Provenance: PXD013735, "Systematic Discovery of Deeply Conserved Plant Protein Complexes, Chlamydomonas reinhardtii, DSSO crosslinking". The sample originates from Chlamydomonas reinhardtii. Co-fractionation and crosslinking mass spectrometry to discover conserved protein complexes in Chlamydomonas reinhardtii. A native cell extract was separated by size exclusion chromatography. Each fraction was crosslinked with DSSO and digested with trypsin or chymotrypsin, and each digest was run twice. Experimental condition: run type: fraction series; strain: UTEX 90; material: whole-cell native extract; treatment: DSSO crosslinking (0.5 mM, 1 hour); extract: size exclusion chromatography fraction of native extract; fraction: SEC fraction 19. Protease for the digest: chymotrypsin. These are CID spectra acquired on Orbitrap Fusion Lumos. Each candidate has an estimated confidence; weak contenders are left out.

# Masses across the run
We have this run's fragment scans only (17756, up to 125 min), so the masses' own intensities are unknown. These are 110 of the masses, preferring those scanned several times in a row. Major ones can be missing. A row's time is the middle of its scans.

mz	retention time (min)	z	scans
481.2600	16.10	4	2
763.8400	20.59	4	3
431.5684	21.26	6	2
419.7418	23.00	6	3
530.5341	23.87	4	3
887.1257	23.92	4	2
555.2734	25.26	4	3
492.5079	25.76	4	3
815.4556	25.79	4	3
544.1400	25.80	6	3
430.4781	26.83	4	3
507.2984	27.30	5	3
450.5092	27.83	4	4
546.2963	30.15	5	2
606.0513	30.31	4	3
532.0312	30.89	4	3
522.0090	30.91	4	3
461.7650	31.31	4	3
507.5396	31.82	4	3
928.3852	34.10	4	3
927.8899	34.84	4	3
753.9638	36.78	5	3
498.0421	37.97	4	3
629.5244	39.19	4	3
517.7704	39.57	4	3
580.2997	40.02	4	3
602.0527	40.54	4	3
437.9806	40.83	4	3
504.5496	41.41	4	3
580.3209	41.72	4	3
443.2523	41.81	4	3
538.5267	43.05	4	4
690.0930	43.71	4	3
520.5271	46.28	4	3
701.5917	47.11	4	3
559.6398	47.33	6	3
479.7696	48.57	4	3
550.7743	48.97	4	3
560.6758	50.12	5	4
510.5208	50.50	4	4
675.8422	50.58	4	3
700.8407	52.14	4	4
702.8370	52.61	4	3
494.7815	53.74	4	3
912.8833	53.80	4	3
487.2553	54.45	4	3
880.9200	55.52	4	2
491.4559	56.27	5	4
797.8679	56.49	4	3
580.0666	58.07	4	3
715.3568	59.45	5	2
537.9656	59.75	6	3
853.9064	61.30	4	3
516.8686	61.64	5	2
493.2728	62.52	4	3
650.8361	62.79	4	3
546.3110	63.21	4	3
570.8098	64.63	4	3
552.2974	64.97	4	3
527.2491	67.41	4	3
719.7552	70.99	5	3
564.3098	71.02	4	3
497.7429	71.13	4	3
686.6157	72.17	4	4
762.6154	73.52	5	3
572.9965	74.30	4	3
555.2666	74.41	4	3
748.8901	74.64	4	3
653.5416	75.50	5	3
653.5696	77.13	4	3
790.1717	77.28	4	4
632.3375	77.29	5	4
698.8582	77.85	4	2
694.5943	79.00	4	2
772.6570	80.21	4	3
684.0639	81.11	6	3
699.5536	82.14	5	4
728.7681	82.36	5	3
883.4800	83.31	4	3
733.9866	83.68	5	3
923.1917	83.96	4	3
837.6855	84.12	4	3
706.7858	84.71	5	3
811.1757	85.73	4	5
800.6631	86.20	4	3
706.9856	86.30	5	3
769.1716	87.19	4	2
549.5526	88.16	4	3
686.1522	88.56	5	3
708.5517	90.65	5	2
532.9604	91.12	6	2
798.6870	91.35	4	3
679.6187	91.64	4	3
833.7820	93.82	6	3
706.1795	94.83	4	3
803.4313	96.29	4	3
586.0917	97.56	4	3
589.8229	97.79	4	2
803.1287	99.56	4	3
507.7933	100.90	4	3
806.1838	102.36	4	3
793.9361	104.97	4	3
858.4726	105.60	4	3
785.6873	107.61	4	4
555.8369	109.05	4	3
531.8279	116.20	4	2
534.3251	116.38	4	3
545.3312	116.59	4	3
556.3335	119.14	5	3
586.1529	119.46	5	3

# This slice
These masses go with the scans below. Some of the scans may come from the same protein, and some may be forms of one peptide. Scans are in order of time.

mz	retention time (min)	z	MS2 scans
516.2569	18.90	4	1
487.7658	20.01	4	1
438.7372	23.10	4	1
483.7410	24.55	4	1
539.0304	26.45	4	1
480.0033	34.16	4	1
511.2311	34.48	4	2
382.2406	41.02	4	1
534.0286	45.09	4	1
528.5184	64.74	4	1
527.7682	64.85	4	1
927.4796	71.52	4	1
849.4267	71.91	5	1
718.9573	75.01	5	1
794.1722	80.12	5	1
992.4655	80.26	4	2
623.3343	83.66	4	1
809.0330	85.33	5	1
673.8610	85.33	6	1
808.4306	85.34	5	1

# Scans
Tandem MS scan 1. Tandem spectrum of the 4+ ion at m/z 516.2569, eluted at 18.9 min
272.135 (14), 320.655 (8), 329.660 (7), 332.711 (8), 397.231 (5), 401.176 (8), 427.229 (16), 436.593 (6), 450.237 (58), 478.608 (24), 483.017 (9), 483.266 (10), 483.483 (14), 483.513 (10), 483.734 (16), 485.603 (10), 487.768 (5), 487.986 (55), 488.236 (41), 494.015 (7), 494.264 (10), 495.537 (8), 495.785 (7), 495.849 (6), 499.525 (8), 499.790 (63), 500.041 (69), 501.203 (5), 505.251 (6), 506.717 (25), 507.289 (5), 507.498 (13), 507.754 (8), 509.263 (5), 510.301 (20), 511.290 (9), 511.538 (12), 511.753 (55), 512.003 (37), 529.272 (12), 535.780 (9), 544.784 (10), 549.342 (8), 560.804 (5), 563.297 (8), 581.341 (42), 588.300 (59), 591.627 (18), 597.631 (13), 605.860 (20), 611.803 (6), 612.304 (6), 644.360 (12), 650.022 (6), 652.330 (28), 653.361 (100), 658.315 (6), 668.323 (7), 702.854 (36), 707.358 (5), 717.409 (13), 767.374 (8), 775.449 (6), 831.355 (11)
Interpreted peaks: 509.263 (y8²⁺); 544.784 (y9²⁺); 588.300 (y10²⁺); 652.330 (y11²⁺); 702.854 (y12²⁺); 767.374 (y13²⁺); 597.631 (y15³⁺); 272.135 (b2); 401.176 (b3); 529.272 (b4); 658.315 (b5); 329.660 (b5²⁺); 535.780 (y9-H2O²⁺); 320.655 (b5-H2O²⁺); 511.753 (precursor-H2O⁴⁺); 512.003 (precursor-NH3⁴⁺); 488.236 (int. EKET)
Best match: RDEKETQSARC[Carbamidomethyl]GENLRL
Conf.: confident, 99%
From: Tr-type G domain-containing protein (CHLRE_06g284750v5, A0A2K3DPW5)

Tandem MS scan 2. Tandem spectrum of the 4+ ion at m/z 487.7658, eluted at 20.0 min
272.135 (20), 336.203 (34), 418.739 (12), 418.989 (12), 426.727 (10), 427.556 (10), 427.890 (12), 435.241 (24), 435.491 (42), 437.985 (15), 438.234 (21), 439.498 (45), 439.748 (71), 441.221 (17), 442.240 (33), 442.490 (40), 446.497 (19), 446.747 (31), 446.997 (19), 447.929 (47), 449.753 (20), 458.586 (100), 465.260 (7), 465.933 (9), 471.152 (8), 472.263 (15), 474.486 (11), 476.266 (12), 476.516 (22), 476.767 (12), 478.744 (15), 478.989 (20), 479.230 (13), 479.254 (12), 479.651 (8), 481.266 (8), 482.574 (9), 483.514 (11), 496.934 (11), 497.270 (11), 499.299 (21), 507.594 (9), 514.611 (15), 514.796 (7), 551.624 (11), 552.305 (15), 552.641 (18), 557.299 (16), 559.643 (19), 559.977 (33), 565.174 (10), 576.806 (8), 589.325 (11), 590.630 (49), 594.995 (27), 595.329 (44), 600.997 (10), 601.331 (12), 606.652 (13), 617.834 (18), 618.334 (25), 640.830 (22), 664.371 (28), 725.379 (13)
Interpreted peaks: 617.834 (y10²⁺); 725.379 (y12²⁺); 559.643 (y14³⁺); 272.135 (b2); 499.299 (b4); 514.796 (b9²⁺); 514.611 (b13³⁺); 557.299 (b14³⁺); 594.995 (b15³⁺); 442.240 (b8-NH3²⁺); 483.514 (precursor-NH3⁴⁺); 559.977 (y14³⁺ iso1); 595.329 (b15³⁺ iso1); 618.334 (y10²⁺ iso1)
Best match: RDVKSQVSKPC[Carbamidomethyl]KQQLF
Conf.: fairly confident, 90%
From: Golgi apparatus protein 1 (CHLRE_12g512000v5, A0A2K3D2H8)

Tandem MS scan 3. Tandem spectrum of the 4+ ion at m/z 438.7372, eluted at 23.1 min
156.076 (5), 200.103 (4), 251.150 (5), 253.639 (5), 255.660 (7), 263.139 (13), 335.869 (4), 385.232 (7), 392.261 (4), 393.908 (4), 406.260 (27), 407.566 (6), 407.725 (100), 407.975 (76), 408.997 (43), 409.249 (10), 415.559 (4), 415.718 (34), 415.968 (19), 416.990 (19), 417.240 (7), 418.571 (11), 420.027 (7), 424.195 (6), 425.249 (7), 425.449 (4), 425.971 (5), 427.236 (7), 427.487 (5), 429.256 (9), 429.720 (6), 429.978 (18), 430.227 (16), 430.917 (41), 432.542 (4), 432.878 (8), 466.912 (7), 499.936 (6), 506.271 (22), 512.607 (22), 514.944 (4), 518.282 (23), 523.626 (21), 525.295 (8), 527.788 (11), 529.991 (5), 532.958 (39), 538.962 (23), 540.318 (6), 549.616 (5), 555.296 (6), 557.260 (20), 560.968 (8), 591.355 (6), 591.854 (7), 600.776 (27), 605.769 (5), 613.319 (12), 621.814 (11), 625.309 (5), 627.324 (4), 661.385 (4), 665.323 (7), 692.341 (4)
Interpreted peaks: 156.076 (y1); 255.660 (y4²⁺); 425.249 (y7²⁺); 335.869 (y8³⁺); 430.917 (y10³⁺); 518.282 (y12³⁺); 560.968 (y13³⁺); 200.103 (b2); 621.814 (b10²⁺); 466.912 (b11³⁺); 499.936 (b12³⁺); 532.958 (b13³⁺)
Best match: AQFDRERIPERVVH
Conf.: confident, 99%
From: Catalase (CHLRE_09g417150v5, A8J537)

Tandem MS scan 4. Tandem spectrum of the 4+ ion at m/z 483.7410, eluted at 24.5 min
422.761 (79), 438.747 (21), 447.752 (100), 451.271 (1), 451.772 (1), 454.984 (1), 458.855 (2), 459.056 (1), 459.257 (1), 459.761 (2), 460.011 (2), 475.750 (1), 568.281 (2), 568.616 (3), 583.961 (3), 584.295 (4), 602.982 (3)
Interpreted peaks: nothing assigned
Best match: no peptide assigned

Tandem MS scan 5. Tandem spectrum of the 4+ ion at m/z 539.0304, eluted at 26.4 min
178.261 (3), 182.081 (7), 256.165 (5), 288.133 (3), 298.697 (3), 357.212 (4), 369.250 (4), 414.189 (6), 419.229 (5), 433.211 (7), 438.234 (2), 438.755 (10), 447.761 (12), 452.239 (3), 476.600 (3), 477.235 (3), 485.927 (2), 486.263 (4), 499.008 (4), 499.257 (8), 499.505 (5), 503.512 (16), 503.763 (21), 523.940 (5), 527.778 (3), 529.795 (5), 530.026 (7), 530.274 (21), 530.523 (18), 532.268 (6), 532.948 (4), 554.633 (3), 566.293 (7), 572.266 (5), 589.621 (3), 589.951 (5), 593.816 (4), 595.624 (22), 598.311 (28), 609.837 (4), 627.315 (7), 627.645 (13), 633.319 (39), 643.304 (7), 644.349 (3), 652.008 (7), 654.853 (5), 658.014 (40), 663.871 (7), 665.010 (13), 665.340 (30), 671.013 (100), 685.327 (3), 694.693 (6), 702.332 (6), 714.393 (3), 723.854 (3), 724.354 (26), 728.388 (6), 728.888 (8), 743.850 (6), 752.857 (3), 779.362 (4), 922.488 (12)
Interpreted peaks: 182.081 (y1); 438.234 (y3); 566.293 (y4); 414.189 (y6²⁺); 685.327 (y11²⁺); 779.362 (y13²⁺); 595.624 (y15³⁺); 633.319 (y16³⁺); 671.013 (y17³⁺); 503.512 (y17⁴⁺); 694.693 (y18³⁺); 256.165 (b3); 369.250 (b4); 298.697 (b6²⁺); 663.871 (b13²⁺); 714.393 (b14²⁺); 476.600 (b14³⁺); 922.488 (b17²⁺); 658.014 (b18³⁺); 357.212 (int. KDL); 503.763 (y17⁴⁺ iso1)
Best match: AAILARSTGKDLETC[Carbamidomethyl]QKQY
Conf.: confident, 99%
From: ATP-dependent Clp protease proteolytic subunit (CHLRE_14g619100v5, A0A2K3CXW8)

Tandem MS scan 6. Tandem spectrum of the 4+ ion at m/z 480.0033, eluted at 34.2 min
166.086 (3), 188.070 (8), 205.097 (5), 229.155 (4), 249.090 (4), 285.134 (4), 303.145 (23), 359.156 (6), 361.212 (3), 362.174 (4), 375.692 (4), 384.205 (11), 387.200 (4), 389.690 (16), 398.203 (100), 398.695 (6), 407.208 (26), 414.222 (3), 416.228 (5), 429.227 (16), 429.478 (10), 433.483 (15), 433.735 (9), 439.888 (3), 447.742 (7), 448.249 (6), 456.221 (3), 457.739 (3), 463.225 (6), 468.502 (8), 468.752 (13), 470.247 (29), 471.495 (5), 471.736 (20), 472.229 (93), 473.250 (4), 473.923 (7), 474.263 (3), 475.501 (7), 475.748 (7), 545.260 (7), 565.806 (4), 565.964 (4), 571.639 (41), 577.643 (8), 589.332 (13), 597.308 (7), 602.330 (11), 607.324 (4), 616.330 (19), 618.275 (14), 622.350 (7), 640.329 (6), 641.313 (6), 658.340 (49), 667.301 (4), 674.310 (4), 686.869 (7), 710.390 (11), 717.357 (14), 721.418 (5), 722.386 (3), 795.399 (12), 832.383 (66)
Interpreted peaks: 205.097 (y1); 717.357 (y5); 622.350 (y9²⁺); 686.869 (y10²⁺); 722.386 (y11²⁺); 387.200 (b3); 545.260 (b5); 674.310 (b6); 571.639 (b14³⁺); 407.208 (y6-NH3²⁺); 471.736 (y7-NH3²⁺); 456.221 (b4-H2O); 475.501 (precursor-H2O⁴⁺); 475.748 (precursor-NH3⁴⁺)
Best match: RETSAEKRELERLNW
Conf.: fairly confident, 90%
From: Methionine aminopeptidase 2 (CHLRE_16g652100v5, A8J9E6)

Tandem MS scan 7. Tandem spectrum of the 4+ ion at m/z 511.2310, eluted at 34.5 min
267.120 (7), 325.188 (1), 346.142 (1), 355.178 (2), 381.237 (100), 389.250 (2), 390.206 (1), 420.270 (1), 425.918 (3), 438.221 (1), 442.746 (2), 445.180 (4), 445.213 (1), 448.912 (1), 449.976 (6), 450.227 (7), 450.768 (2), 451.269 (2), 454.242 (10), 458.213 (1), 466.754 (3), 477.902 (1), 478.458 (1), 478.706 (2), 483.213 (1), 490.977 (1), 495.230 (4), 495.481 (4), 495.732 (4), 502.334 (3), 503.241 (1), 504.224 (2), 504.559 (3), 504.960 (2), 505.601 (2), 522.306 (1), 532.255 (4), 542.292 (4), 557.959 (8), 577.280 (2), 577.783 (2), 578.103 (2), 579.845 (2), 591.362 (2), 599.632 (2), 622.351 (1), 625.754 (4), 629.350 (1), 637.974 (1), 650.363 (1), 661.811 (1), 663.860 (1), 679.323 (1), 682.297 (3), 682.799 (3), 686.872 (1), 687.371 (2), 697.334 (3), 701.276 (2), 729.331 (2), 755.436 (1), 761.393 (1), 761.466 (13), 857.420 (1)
Interpreted peaks: 445.180 (y7²⁺); 625.754 (y10²⁺); 682.297 (y11²⁺); 504.224 (y12³⁺); 532.255 (b4); 679.323 (b5); 577.280 (b9²⁺); 495.230 (precursor-CH4SO⁴⁺); 495.481 (precursor-CH4SO⁴⁺ iso1); 495.732 (precursor-CH4SO⁴⁺ iso2); 504.559 (y12³⁺ iso1); 577.783 (b9²⁺ iso1); 682.799 (y11²⁺ iso1)
Best match: RIM[Oxidation]DFLSHHPESC[Carbamidomethyl]HM[Oxidation]L
Conf.: fairly confident, 90%
From: Catalase (CHLRE_09g417150v5, A8J537)

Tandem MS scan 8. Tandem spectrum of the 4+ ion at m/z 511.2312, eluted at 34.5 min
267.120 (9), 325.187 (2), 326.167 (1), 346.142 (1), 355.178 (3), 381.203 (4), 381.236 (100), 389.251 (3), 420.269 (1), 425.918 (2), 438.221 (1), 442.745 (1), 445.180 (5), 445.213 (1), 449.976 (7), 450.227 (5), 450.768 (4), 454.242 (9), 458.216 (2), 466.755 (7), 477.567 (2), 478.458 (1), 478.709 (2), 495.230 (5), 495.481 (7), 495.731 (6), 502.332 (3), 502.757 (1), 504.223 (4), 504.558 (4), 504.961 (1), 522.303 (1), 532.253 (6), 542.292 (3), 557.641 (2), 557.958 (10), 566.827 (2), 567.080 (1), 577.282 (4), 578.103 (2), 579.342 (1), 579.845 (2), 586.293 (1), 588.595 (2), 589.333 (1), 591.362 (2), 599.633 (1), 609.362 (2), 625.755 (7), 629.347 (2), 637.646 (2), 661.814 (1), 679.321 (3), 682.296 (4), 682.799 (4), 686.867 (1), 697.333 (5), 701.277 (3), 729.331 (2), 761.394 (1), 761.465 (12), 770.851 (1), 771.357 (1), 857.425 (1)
The same precursor as scan 7 and at about the same time. Recurring here: that scan's b4, b5, b9²⁺, y7²⁺, y10²⁺, y11²⁺ and y12³⁺.
Interpreted peaks: 445.180 (y7²⁺); 625.755 (y10²⁺); 682.296 (y11²⁺); 504.223 (y12³⁺); 532.253 (b4); 679.321 (b5); 577.282 (b9²⁺); 588.595 (b14³⁺); 495.230 (precursor-CH4SO⁴⁺); 495.481 (precursor-CH4SO⁴⁺ iso1); 495.731 (precursor-CH4SO⁴⁺ iso2); 504.558 (y12³⁺ iso1); 682.799 (y11²⁺ iso1)
Best match: RIM[Oxidation]DFLSHHPESC[Carbamidomethyl]HM[Oxidation]L
Conf.: fairly confident, 90%
From: Catalase (CHLRE_09g417150v5, A8J537)

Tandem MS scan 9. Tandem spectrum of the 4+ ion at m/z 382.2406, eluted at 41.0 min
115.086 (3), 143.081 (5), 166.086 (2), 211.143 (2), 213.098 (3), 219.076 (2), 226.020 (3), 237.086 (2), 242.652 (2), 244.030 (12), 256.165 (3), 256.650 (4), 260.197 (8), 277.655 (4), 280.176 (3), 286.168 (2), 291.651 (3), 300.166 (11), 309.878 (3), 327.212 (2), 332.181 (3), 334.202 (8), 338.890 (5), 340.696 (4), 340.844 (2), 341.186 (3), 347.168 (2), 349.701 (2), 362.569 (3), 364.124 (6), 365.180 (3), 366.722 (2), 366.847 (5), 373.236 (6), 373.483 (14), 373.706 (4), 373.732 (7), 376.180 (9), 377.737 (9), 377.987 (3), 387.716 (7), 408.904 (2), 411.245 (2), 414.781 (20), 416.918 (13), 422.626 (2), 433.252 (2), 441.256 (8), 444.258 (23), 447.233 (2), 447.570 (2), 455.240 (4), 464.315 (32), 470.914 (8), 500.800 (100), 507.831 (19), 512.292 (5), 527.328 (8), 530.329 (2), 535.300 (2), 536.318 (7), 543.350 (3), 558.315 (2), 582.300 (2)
Interpreted peaks: 260.197 (y2); 414.781 (y7²⁺); 464.315 (y8²⁺); 309.878 (y8³⁺); 507.831 (y9²⁺); 338.890 (y9³⁺); 543.350 (y10²⁺); 362.569 (y10³⁺); 327.212 (b3); 441.256 (b4); 512.292 (b5); 256.650 (b5²⁺); 300.166 (b6²⁺); 349.701 (b7²⁺); 582.300 (b6-NH3); 291.651 (b6-NH3²⁺); 340.696 (b7-H2O²⁺); 341.186 (b7-NH3²⁺); 377.737 (precursor-H2O⁴⁺); 377.987 (precursor-NH3⁴⁺)
Best match: RIGNASVIKIVDIK
Conf.: fairly confident, 90%
From: Pyruvate kinase (CHLRE_12g533550v5, A8IVR6)

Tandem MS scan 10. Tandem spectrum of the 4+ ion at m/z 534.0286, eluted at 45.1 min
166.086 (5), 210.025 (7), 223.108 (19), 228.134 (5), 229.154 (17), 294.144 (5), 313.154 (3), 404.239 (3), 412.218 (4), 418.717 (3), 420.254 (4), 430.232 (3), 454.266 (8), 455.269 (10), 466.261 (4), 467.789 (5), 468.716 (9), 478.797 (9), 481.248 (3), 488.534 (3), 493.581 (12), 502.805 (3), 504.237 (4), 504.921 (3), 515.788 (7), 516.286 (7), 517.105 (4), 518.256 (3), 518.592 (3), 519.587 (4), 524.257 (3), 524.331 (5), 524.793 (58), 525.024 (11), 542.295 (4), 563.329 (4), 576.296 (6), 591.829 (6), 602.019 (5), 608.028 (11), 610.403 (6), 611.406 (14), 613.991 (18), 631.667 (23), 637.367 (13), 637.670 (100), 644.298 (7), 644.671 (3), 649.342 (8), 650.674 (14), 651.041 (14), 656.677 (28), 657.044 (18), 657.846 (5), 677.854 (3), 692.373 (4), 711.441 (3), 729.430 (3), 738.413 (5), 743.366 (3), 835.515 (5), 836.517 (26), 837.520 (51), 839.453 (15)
Interpreted peaks: 166.086 (y1); 223.108 (y2); 294.144 (y3); 563.329 (y5); 692.373 (y6); 418.717 (y8²⁺); 516.286 (y15³⁺); 542.295 (b11²⁺); 591.829 (b12²⁺); 649.342 (b13²⁺); 677.854 (b14²⁺); 481.248 (b15³⁺); 524.257 (b16³⁺); 576.296 (b17³⁺); 613.991 (b18³⁺); 637.670 (b19³⁺); 656.677 (b20³⁺)
Best match: AC[Carbamidomethyl]RAGAARVVAVDGSERIAGF
Conf.: confident, 99%
From: type I protein arginine methyltransferase (CHLRE_16g685900v5, A0A2K3CUR3)

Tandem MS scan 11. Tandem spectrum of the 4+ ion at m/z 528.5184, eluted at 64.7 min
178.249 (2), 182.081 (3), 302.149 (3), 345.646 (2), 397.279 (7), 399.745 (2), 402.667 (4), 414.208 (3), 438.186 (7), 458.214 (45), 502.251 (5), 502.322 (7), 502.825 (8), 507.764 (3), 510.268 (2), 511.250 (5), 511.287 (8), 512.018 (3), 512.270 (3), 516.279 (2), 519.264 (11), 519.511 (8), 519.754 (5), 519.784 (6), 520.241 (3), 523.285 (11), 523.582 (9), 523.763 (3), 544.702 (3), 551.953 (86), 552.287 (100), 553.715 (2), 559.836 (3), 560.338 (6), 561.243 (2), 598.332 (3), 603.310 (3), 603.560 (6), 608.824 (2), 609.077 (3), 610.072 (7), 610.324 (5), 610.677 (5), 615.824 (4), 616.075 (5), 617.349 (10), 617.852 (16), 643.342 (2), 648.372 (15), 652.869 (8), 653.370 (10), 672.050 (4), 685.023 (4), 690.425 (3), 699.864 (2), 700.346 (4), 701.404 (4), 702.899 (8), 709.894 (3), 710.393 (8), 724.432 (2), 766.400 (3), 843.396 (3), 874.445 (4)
Interpreted peaks: 502.322 (y8²⁺); 559.836 (y9²⁺); 617.349 (y10²⁺); 652.869 (y11²⁺); 709.894 (y12²⁺); 414.208 (b3); 561.243 (b4); 345.646 (b5²⁺); 402.667 (b6²⁺); 438.186 (b7²⁺); 544.702 (b9-NH3²⁺); 502.825 (y8²⁺ iso1); 560.338 (y9²⁺ iso1); 617.852 (y10²⁺ iso1); 653.370 (y11²⁺ iso1); 710.393 (y12²⁺ iso1)
Best match: RQEM[Oxidation]ENADDIRLSVRLF picked at isotope +3
Conf.: fairly confident, 85%
From: Golgi apparatus protein 1 (CHLRE_12g512000v5, A0A2K3D2H8)

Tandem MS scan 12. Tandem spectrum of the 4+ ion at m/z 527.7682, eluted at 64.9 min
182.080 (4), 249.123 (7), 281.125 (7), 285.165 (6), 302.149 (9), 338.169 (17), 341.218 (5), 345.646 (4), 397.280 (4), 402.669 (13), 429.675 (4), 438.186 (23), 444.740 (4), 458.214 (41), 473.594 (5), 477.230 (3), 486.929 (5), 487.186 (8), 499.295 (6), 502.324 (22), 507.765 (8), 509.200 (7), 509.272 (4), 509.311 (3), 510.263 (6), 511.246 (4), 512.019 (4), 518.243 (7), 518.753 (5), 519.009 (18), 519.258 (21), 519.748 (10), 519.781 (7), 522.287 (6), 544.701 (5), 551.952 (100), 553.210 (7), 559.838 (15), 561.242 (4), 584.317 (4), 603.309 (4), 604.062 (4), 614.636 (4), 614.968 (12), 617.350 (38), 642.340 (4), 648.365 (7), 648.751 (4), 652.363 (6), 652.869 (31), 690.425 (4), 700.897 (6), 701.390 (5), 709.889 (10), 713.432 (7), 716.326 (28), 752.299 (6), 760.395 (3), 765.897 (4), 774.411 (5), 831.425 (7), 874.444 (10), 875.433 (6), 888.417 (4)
Interpreted peaks: 502.324 (y8²⁺); 559.838 (y9²⁺); 617.350 (y10²⁺); 652.869 (y11²⁺); 709.889 (y12²⁺); 473.594 (y12³⁺); 774.411 (y13²⁺); 285.165 (b2); 561.242 (b4); 281.125 (b4²⁺); 345.646 (b5²⁺); 402.669 (b6²⁺); 438.186 (b7²⁺); 553.210 (b9²⁺); 765.897 (y13-NH3²⁺); 429.675 (b7-NH3²⁺); 487.186 (b8-NH3²⁺); 544.701 (b9-NH3²⁺)
Best match: RQEM[Oxidation]ENADDIRLSVRLF
Conf.: fairly confident, 90%
From: Golgi apparatus protein 1 (CHLRE_12g512000v5, A0A2K3D2H8)

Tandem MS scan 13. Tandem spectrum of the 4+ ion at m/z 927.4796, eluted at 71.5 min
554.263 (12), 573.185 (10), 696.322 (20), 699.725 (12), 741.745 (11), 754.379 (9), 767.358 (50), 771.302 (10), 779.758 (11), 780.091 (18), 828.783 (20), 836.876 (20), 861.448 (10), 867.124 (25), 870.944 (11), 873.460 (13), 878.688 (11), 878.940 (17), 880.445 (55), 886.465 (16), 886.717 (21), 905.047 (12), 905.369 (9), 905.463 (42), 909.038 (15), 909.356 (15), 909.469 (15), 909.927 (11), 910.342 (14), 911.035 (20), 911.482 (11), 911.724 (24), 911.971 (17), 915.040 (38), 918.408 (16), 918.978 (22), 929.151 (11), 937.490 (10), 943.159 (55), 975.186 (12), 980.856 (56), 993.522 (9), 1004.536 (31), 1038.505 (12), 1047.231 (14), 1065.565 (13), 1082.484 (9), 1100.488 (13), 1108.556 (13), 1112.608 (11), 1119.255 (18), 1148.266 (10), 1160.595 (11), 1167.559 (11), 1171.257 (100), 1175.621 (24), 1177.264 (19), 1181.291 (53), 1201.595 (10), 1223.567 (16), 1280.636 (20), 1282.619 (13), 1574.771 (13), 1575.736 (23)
Interpreted peaks: 696.322 (y6); 767.358 (y7); 880.445 (y8); 993.522 (y9); 1108.556 (y10); 741.745 (b20³⁺); 779.758 (b21³⁺); 828.783 (b22³⁺); 867.124 (b23³⁺); 905.463 (b24³⁺); 943.159 (b25³⁺); 980.856 (b26³⁺); 1004.536 (b27³⁺); 1047.231 (b28³⁺); 1119.255 (b30³⁺); 1148.266 (b31³⁺); 1181.291 (b32³⁺); 911.482 (precursor-CH4SO⁴⁺); 780.091 (b21³⁺ iso1)
Best match: GERGRSIKIISKVENQEGIQNFDDILAKTDSVM[Oxidation]
Conf.: fairly confident, 90%
From: Pyruvate kinase (CHLRE_12g533550v5, A8IVR6)

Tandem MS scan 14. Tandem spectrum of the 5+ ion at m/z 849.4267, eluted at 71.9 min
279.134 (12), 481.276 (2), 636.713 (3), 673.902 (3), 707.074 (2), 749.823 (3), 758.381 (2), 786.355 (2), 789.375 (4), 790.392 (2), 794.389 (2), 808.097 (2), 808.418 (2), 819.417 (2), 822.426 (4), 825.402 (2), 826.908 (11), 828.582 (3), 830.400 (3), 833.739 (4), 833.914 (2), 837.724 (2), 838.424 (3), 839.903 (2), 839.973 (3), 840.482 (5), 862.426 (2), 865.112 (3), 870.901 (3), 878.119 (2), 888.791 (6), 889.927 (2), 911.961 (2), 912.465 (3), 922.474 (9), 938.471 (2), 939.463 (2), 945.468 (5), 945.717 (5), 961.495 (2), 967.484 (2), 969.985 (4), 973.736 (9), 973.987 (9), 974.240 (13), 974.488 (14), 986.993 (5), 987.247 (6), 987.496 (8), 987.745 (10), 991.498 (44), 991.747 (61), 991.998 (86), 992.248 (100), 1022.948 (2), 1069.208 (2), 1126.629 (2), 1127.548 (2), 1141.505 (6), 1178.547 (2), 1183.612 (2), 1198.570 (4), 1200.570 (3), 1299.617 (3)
Interpreted peaks: 279.134 (y2); 789.375 (y14²⁺); 1183.612 (b23²⁺); 822.426 (b24³⁺); 865.112 (b25³⁺); 888.791 (b26³⁺); 922.474 (b27³⁺); 1069.208 (b31³⁺); 808.418 (b8-H2O)
Best match: VVIGVDENDQNAAKNNKGSVEAIVQATPDEVSSENRLAPY picked at isotope +2
Conf.: doubtful, 35%
From: Chlorophyll a-b binding protein CP29 (Lhcb4, Q93WD2), if the peptide is right

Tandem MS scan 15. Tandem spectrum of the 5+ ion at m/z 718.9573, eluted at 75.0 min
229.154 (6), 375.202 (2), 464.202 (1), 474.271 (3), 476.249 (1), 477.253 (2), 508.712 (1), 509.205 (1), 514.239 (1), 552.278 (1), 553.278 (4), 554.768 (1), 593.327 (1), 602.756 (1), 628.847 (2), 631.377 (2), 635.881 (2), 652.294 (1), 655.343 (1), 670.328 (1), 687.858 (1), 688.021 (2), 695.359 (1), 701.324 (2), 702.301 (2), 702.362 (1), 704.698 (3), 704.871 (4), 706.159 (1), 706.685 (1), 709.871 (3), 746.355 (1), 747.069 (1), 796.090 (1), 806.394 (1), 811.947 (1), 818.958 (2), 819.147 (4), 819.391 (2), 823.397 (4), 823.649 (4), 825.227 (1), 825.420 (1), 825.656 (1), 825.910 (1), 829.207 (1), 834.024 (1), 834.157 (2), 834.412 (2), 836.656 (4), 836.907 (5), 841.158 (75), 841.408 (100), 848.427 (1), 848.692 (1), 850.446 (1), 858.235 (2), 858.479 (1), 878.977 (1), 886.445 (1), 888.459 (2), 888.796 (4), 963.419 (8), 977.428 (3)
Interpreted peaks: 229.154 (y2); 818.958 (y16²⁺); 747.069 (y21³⁺); 796.090 (y22³⁺); 850.446 (y23³⁺); 888.459 (y24³⁺); 464.202 (b7²⁺); 602.756 (b9²⁺); 977.428 (b15²⁺); 888.796 (y24³⁺ iso1)
Best match: M[Oxidation]HRDEEINYFPSRFDPVRNAERVAAVSSAPL picked at isotope +1
Conf.: tentative, 60%
From: Catalase (CHLRE_09g417150v5, A8J537), if the peptide is right

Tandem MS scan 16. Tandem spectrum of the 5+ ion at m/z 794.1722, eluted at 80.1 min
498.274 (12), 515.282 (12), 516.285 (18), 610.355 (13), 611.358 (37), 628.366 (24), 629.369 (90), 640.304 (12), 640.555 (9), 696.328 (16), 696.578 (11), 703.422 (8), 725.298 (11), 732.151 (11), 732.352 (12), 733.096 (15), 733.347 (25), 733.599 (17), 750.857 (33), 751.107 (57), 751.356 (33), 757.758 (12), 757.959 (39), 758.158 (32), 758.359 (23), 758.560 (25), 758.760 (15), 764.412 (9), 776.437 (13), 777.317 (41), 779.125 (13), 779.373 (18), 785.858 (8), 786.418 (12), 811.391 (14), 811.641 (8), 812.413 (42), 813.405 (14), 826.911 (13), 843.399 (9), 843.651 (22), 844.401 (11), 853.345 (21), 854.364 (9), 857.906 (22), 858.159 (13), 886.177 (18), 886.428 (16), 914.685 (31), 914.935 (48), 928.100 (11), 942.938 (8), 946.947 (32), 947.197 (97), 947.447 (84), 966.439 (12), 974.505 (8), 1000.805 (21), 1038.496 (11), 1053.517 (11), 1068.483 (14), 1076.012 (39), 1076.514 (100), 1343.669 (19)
Interpreted peaks: 725.298 (y6); 853.345 (y7); 966.439 (y8); 764.412 (b7); 640.304 (b12²⁺); 928.100 (b25³⁺); 1000.805 (b27³⁺); 1038.496 (b28³⁺); 1343.669 (b13-CH4SO)
Best match: GPERLPNPEAAM[Oxidation]QHDAEKHGFDLPQFAIQEGLDEY picked at isotope +1
Conf.: tentative, 55%
From: type I protein arginine methyltransferase (CHLRE_16g685900v5, A0A2K3CUR3), if the peptide is right

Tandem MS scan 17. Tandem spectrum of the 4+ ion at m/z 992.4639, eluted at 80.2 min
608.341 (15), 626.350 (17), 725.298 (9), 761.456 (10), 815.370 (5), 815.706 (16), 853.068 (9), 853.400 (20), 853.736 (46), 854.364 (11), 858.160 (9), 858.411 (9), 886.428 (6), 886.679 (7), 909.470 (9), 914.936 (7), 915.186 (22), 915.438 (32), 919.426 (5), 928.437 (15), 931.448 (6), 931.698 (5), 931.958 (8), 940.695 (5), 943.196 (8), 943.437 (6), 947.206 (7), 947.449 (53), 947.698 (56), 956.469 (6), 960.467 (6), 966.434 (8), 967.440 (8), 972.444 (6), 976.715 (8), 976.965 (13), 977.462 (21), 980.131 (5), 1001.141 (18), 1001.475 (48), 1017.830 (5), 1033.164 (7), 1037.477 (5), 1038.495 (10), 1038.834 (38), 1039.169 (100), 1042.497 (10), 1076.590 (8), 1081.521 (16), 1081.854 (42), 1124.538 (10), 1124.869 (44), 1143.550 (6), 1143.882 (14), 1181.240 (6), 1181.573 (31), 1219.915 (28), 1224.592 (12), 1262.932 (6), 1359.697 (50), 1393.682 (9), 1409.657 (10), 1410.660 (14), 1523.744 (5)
Interpreted peaks: 725.298 (y6); 966.434 (y8); 1037.477 (y9); 1409.657 (y12); 853.736 (y22³⁺); 815.370 (b22³⁺); 853.068 (b23³⁺); 1038.495 (b28³⁺); 815.706 (b22³⁺ iso1); 853.400 (b23³⁺ iso1); 967.440 (y8 iso1); 1038.834 (b28³⁺ iso1); 1039.169 (b28³⁺ iso2); 1410.660 (y12 iso1)
Best match: GPERLPNPEAAM[Oxidation]QHDAEKHGFDLPQFAIQEGLDEY picked at isotope +1
Conf.: tentative, 55%
From: type I protein arginine methyltransferase (CHLRE_16g685900v5, A0A2K3CUR3), if the peptide is right

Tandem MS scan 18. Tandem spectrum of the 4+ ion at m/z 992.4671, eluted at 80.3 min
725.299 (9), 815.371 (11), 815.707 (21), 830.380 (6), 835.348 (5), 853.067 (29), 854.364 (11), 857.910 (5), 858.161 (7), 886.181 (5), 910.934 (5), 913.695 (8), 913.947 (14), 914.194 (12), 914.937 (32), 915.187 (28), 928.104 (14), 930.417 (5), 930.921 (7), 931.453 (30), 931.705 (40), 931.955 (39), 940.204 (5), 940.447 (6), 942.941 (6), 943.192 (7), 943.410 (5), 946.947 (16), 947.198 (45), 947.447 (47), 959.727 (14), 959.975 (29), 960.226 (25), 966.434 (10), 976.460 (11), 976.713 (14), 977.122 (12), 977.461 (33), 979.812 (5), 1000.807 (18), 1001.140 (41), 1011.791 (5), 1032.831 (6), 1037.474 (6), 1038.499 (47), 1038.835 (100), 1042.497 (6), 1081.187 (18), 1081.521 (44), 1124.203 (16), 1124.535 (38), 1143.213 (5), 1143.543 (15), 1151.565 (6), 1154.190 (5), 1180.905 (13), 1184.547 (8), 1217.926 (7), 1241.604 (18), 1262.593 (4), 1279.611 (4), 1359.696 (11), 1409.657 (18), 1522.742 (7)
Interpreted peaks: 725.299 (y6); 966.434 (y8); 1037.474 (y9); 1184.547 (y10); 1409.657 (y12); 1522.742 (y13); 1279.611 (b12); 830.380 (b15²⁺); 930.417 (b17²⁺); 815.371 (b22³⁺); 853.067 (b23³⁺); 928.104 (b25³⁺); 977.122 (b26³⁺); 1000.807 (b27³⁺); 1038.499 (b28³⁺); 1081.187 (b29³⁺); 1124.203 (b30³⁺); 1143.213 (b31³⁺); 1180.905 (b32³⁺); 835.348 (y7-H2O); 1262.593 (b12-NH3); 815.707 (b22³⁺ iso1); 930.921 (b17²⁺ iso1); 977.461 (b26³⁺ iso1); 1001.140 (b27³⁺ iso1); 1038.835 (b28³⁺ iso1); 1081.521 (b29³⁺ iso1); 1124.535 (b30³⁺ iso1); 1143.543 (b31³⁺ iso1)
Best match: GPERLPNPEAAM[Oxidation]QHDAEKHGFDLPQFAIQEGLDEY picked at isotope +1
Conf.: fairly confident, 90%
From: type I protein arginine methyltransferase (CHLRE_16g685900v5, A0A2K3CUR3)

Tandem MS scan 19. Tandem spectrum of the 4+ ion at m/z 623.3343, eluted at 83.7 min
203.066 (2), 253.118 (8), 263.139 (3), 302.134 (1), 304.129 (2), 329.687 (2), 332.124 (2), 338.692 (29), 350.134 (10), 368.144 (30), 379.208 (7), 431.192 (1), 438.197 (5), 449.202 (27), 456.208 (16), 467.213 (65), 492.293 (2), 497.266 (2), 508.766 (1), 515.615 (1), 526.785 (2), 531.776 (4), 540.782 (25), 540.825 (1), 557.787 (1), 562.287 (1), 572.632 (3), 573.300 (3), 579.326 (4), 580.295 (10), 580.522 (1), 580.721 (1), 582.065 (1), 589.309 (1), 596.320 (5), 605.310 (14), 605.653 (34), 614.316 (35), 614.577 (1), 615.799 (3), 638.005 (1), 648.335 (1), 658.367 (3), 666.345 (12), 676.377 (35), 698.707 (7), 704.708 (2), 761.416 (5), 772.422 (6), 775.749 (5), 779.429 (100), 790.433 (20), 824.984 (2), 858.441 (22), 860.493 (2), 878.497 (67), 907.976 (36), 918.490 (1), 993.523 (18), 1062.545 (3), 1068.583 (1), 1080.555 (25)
Interpreted peaks: 379.208 (y3); 492.293 (y4); 579.326 (y5); 676.377 (y6); 338.692 (y6²⁺); 772.422 (b13²⁺); 858.441 (b15²⁺); 572.632 (b15³⁺); 907.976 (b16²⁺); 605.653 (b16³⁺); 638.005 (b17³⁺); 704.708 (b19³⁺); 775.749 (b21³⁺); 658.367 (y6-H2O); 329.687 (y6-H2O²⁺)
Best match: RITVDKPIC[Carbamidomethyl]IEAFGDVPSLGRF
Conf.: fairly confident, 90%
From: Tr-type G domain-containing protein (CHLRE_06g284750v5, A0A2K3DPW5)

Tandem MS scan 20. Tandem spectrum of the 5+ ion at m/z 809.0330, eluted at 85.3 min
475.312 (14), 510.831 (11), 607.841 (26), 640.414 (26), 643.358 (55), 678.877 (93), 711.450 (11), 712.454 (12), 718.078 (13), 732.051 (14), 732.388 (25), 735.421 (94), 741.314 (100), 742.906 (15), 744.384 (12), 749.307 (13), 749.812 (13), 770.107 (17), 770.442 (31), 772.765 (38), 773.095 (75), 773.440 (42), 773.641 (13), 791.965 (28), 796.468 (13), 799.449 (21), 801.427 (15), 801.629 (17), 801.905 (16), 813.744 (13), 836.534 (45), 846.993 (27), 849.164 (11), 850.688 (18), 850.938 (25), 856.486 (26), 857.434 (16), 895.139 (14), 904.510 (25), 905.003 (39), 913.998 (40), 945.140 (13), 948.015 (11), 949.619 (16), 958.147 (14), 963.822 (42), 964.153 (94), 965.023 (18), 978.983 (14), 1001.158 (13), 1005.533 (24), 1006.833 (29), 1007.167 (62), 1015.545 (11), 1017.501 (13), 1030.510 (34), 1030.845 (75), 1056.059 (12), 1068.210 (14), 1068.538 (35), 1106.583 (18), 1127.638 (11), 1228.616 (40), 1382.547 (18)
Interpreted peaks: 607.841 (y10²⁺); 643.358 (y11²⁺); 678.877 (y12²⁺); 735.421 (y13²⁺); 791.965 (y14²⁺); 856.486 (y15²⁺); 913.998 (y16²⁺); 744.384 (y20³⁺); 963.822 (y27³⁺); 1006.833 (y28³⁺); 1030.510 (y29³⁺); 1068.210 (y30³⁺); 640.414 (b6); 836.534 (b8); 949.619 (b9); 475.312 (b9²⁺); 510.831 (b10²⁺); 796.468 (b16²⁺); 846.993 (b17²⁺); 904.510 (b18²⁺); 948.015 (b19²⁺); 1005.533 (b20²⁺); 1056.059 (b21²⁺); 1106.583 (b22²⁺); 1228.616 (b24²⁺); 964.153 (y27³⁺ iso1); 1007.167 (y28³⁺ iso1); 1030.845 (y29³⁺ iso1); 1068.538 (y30³⁺ iso1)
Best match: VTRGLIPVLAEGSARATDSDTTDEILAAAIEHAKRARY picked at isotope +3
Conf.: fairly confident, 90%
From: Pyruvate kinase (CHLRE_12g533550v5, A8IVR6)

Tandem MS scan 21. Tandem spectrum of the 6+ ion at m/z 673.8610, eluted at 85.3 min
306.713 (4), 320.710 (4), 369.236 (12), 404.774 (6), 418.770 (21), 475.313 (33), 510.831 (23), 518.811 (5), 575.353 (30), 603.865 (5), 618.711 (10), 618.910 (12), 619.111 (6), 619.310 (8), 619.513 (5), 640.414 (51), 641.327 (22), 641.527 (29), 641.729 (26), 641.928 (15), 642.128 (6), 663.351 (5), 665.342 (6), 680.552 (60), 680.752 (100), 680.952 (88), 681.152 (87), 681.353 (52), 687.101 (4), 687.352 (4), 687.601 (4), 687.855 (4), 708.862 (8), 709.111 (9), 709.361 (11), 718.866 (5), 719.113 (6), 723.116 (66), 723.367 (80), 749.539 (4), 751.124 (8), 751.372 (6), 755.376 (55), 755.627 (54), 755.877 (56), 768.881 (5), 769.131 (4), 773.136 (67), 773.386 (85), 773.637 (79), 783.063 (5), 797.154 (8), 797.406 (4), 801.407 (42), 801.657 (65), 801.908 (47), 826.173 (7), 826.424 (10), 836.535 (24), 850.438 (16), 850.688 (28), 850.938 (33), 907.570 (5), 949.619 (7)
Interpreted peaks: 640.414 (b6); 320.710 (b6²⁺); 369.236 (b7²⁺); 836.535 (b8); 418.770 (b8²⁺); 949.619 (b9); 475.313 (b9²⁺); 510.831 (b10²⁺); 575.353 (b11²⁺); 603.865 (b12²⁺)
Best match: VTRGLIPVLAEGSARATDSDTTDEILAAAIEHAKRARY
Conf.: tentative, 60%
From: Pyruvate kinase (CHLRE_12g533550v5, A8IVR6), if the peptide is right

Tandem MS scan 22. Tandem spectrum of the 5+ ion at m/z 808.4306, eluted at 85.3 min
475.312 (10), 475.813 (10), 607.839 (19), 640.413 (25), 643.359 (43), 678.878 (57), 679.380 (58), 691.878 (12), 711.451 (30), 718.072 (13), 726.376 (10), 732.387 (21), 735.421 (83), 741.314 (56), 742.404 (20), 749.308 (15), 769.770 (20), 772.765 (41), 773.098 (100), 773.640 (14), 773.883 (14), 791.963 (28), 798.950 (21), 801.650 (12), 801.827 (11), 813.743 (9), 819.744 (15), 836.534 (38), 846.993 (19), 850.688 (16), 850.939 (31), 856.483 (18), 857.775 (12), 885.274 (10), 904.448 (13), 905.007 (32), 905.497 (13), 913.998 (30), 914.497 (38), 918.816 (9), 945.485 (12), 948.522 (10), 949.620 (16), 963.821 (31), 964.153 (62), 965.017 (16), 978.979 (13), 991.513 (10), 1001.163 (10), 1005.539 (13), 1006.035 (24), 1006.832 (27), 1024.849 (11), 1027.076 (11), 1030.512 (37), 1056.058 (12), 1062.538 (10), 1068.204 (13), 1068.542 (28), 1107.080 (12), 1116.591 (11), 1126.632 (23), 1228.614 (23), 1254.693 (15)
Interpreted peaks: 607.839 (y10²⁺); 643.359 (y11²⁺); 678.878 (y12²⁺); 735.421 (y13²⁺); 791.963 (y14²⁺); 856.483 (y15²⁺); 913.998 (y16²⁺); 963.821 (y27³⁺); 1006.832 (y28³⁺); 1030.512 (y29³⁺); 1068.204 (y30³⁺); 640.413 (b6); 836.534 (b8); 949.620 (b9); 475.312 (b9²⁺); 846.993 (b17²⁺); 1005.539 (b20²⁺); 1056.058 (b21²⁺); 1228.614 (b24²⁺); 1006.035 (y18-H2O²⁺); 1107.080 (y20-H2O²⁺); 475.813 (b9²⁺ iso1); 679.380 (y12²⁺ iso1); 914.497 (y16²⁺ iso1); 964.153 (y27³⁺ iso1); 1068.542 (y30³⁺ iso1)
Best match: VTRGLIPVLAEGSARATDSDTTDEILAAAIEHAKRARY
Conf.: fairly confident, 90%
From: Pyruvate kinase (CHLRE_12g533550v5, A8IVR6)

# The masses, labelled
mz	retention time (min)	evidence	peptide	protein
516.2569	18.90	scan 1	RDEKETQSARC[Carbamidomethyl]GENLRL	Tr-type G domain-containing protein (A0A2K3DPW5)
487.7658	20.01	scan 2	RDVKSQVSKPC[Carbamidomethyl]KQQLF	Golgi apparatus protein 1 (A0A2K3D2H8)
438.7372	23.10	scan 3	AQFDRERIPERVVH	Catalase (A8J537)
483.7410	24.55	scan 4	unknown	-
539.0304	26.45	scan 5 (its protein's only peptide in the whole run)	AAILARSTGKDLETC[Carbamidomethyl]QKQY	ATP-dependent Clp protease proteolytic subunit (A0A2K3CXW8) (rests on one peptide)
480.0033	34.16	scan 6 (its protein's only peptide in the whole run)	RETSAEKRELERLNW	Methionine aminopeptidase 2 (A8J9E6) (rests on one peptide)
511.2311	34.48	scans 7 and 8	RIM[Oxidation]DFLSHHPESC[Carbamidomethyl]HM[Oxidation]L	Catalase (A8J537)
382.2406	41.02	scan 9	RIGNASVIKIVDIK	Pyruvate kinase (A8IVR6)
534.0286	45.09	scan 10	AC[Carbamidomethyl]RAGAARVVAVDGSERIAGF	type I protein arginine methyltransferase (A0A2K3CUR3)
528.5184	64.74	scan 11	RQEM[Oxidation]ENADDIRLSVRLF picked at isotope +3	Golgi apparatus protein 1 (A0A2K3D2H8)
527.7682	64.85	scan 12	RQEM[Oxidation]ENADDIRLSVRLF	Golgi apparatus protein 1 (A0A2K3D2H8)
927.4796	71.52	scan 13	GERGRSIKIISKVENQEGIQNFDDILAKTDSVM[Oxidation]	Pyruvate kinase (A8IVR6)
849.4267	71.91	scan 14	VVIGVDENDQNAAKNNKGSVEAIVQATPDEVSSENRLAPY picked at isotope +2 (only a guess)	Lhcb4, if the peptide is right
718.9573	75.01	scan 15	M[Oxidation]HRDEEINYFPSRFDPVRNAERVAAVSSAPL picked at isotope +1 (uncertain)	Catalase (A8J537), if the peptide is right
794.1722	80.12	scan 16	GPERLPNPEAAM[Oxidation]QHDAEKHGFDLPQFAIQEGLDEY picked at isotope +1 (uncertain)	type I protein arginine methyltransferase (A0A2K3CUR3), if the peptide is right
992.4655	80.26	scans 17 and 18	GPERLPNPEAAM[Oxidation]QHDAEKHGFDLPQFAIQEGLDEY picked at isotope +1	type I protein arginine methyltransferase (A0A2K3CUR3)
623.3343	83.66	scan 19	RITVDKPIC[Carbamidomethyl]IEAFGDVPSLGRF	Tr-type G domain-containing protein (A0A2K3DPW5)
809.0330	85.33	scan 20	VTRGLIPVLAEGSARATDSDTTDEILAAAIEHAKRARY picked at isotope +3	Pyruvate kinase (A8IVR6)
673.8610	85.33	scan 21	VTRGLIPVLAEGSARATDSDTTDEILAAAIEHAKRARY (uncertain)	Pyruvate kinase (A8IVR6), if the peptide is right
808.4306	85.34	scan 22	VTRGLIPVLAEGSARATDSDTTDEILAAAIEHAKRARY	Pyruvate kinase (A8IVR6)

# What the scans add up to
- Scans 1 and 19: 2 peptides of Tr-type G domain-containing protein (CHLRE_06g284750v5, A0A2K3DPW5). These scans cover residues 423-439 and 532-553 of its 574 residues.
- Scans 2, 11 and 12: 2 peptides of Golgi apparatus protein 1 (CHLRE_12g512000v5, A0A2K3D2H8). These scans cover residues 354-369 and 428-444 of its 1094 residues.
- Scans 3, 7 and 8: 2 peptides of Catalase (CHLRE_09g417150v5, A8J537). These scans cover residues 52-65 and 171-186 of its 493 residues. Scan 15 may belong here too.
- Scans 9, 13, 20 and 22: 3 peptides of Pyruvate kinase (CHLRE_12g533550v5, A8IVR6). These scans cover residues 227-259, 446-483 and 495-508 of its 508 residues. Scan 21 may belong here too.
- Scans 10 and 18: 2 peptides of type I protein arginine methyltransferase (CHLRE_16g685900v5, A0A2K3CUR3). These scans cover residues 51-85 and 344-364 of its 658 residues. Scans 16 and 17 may belong here too.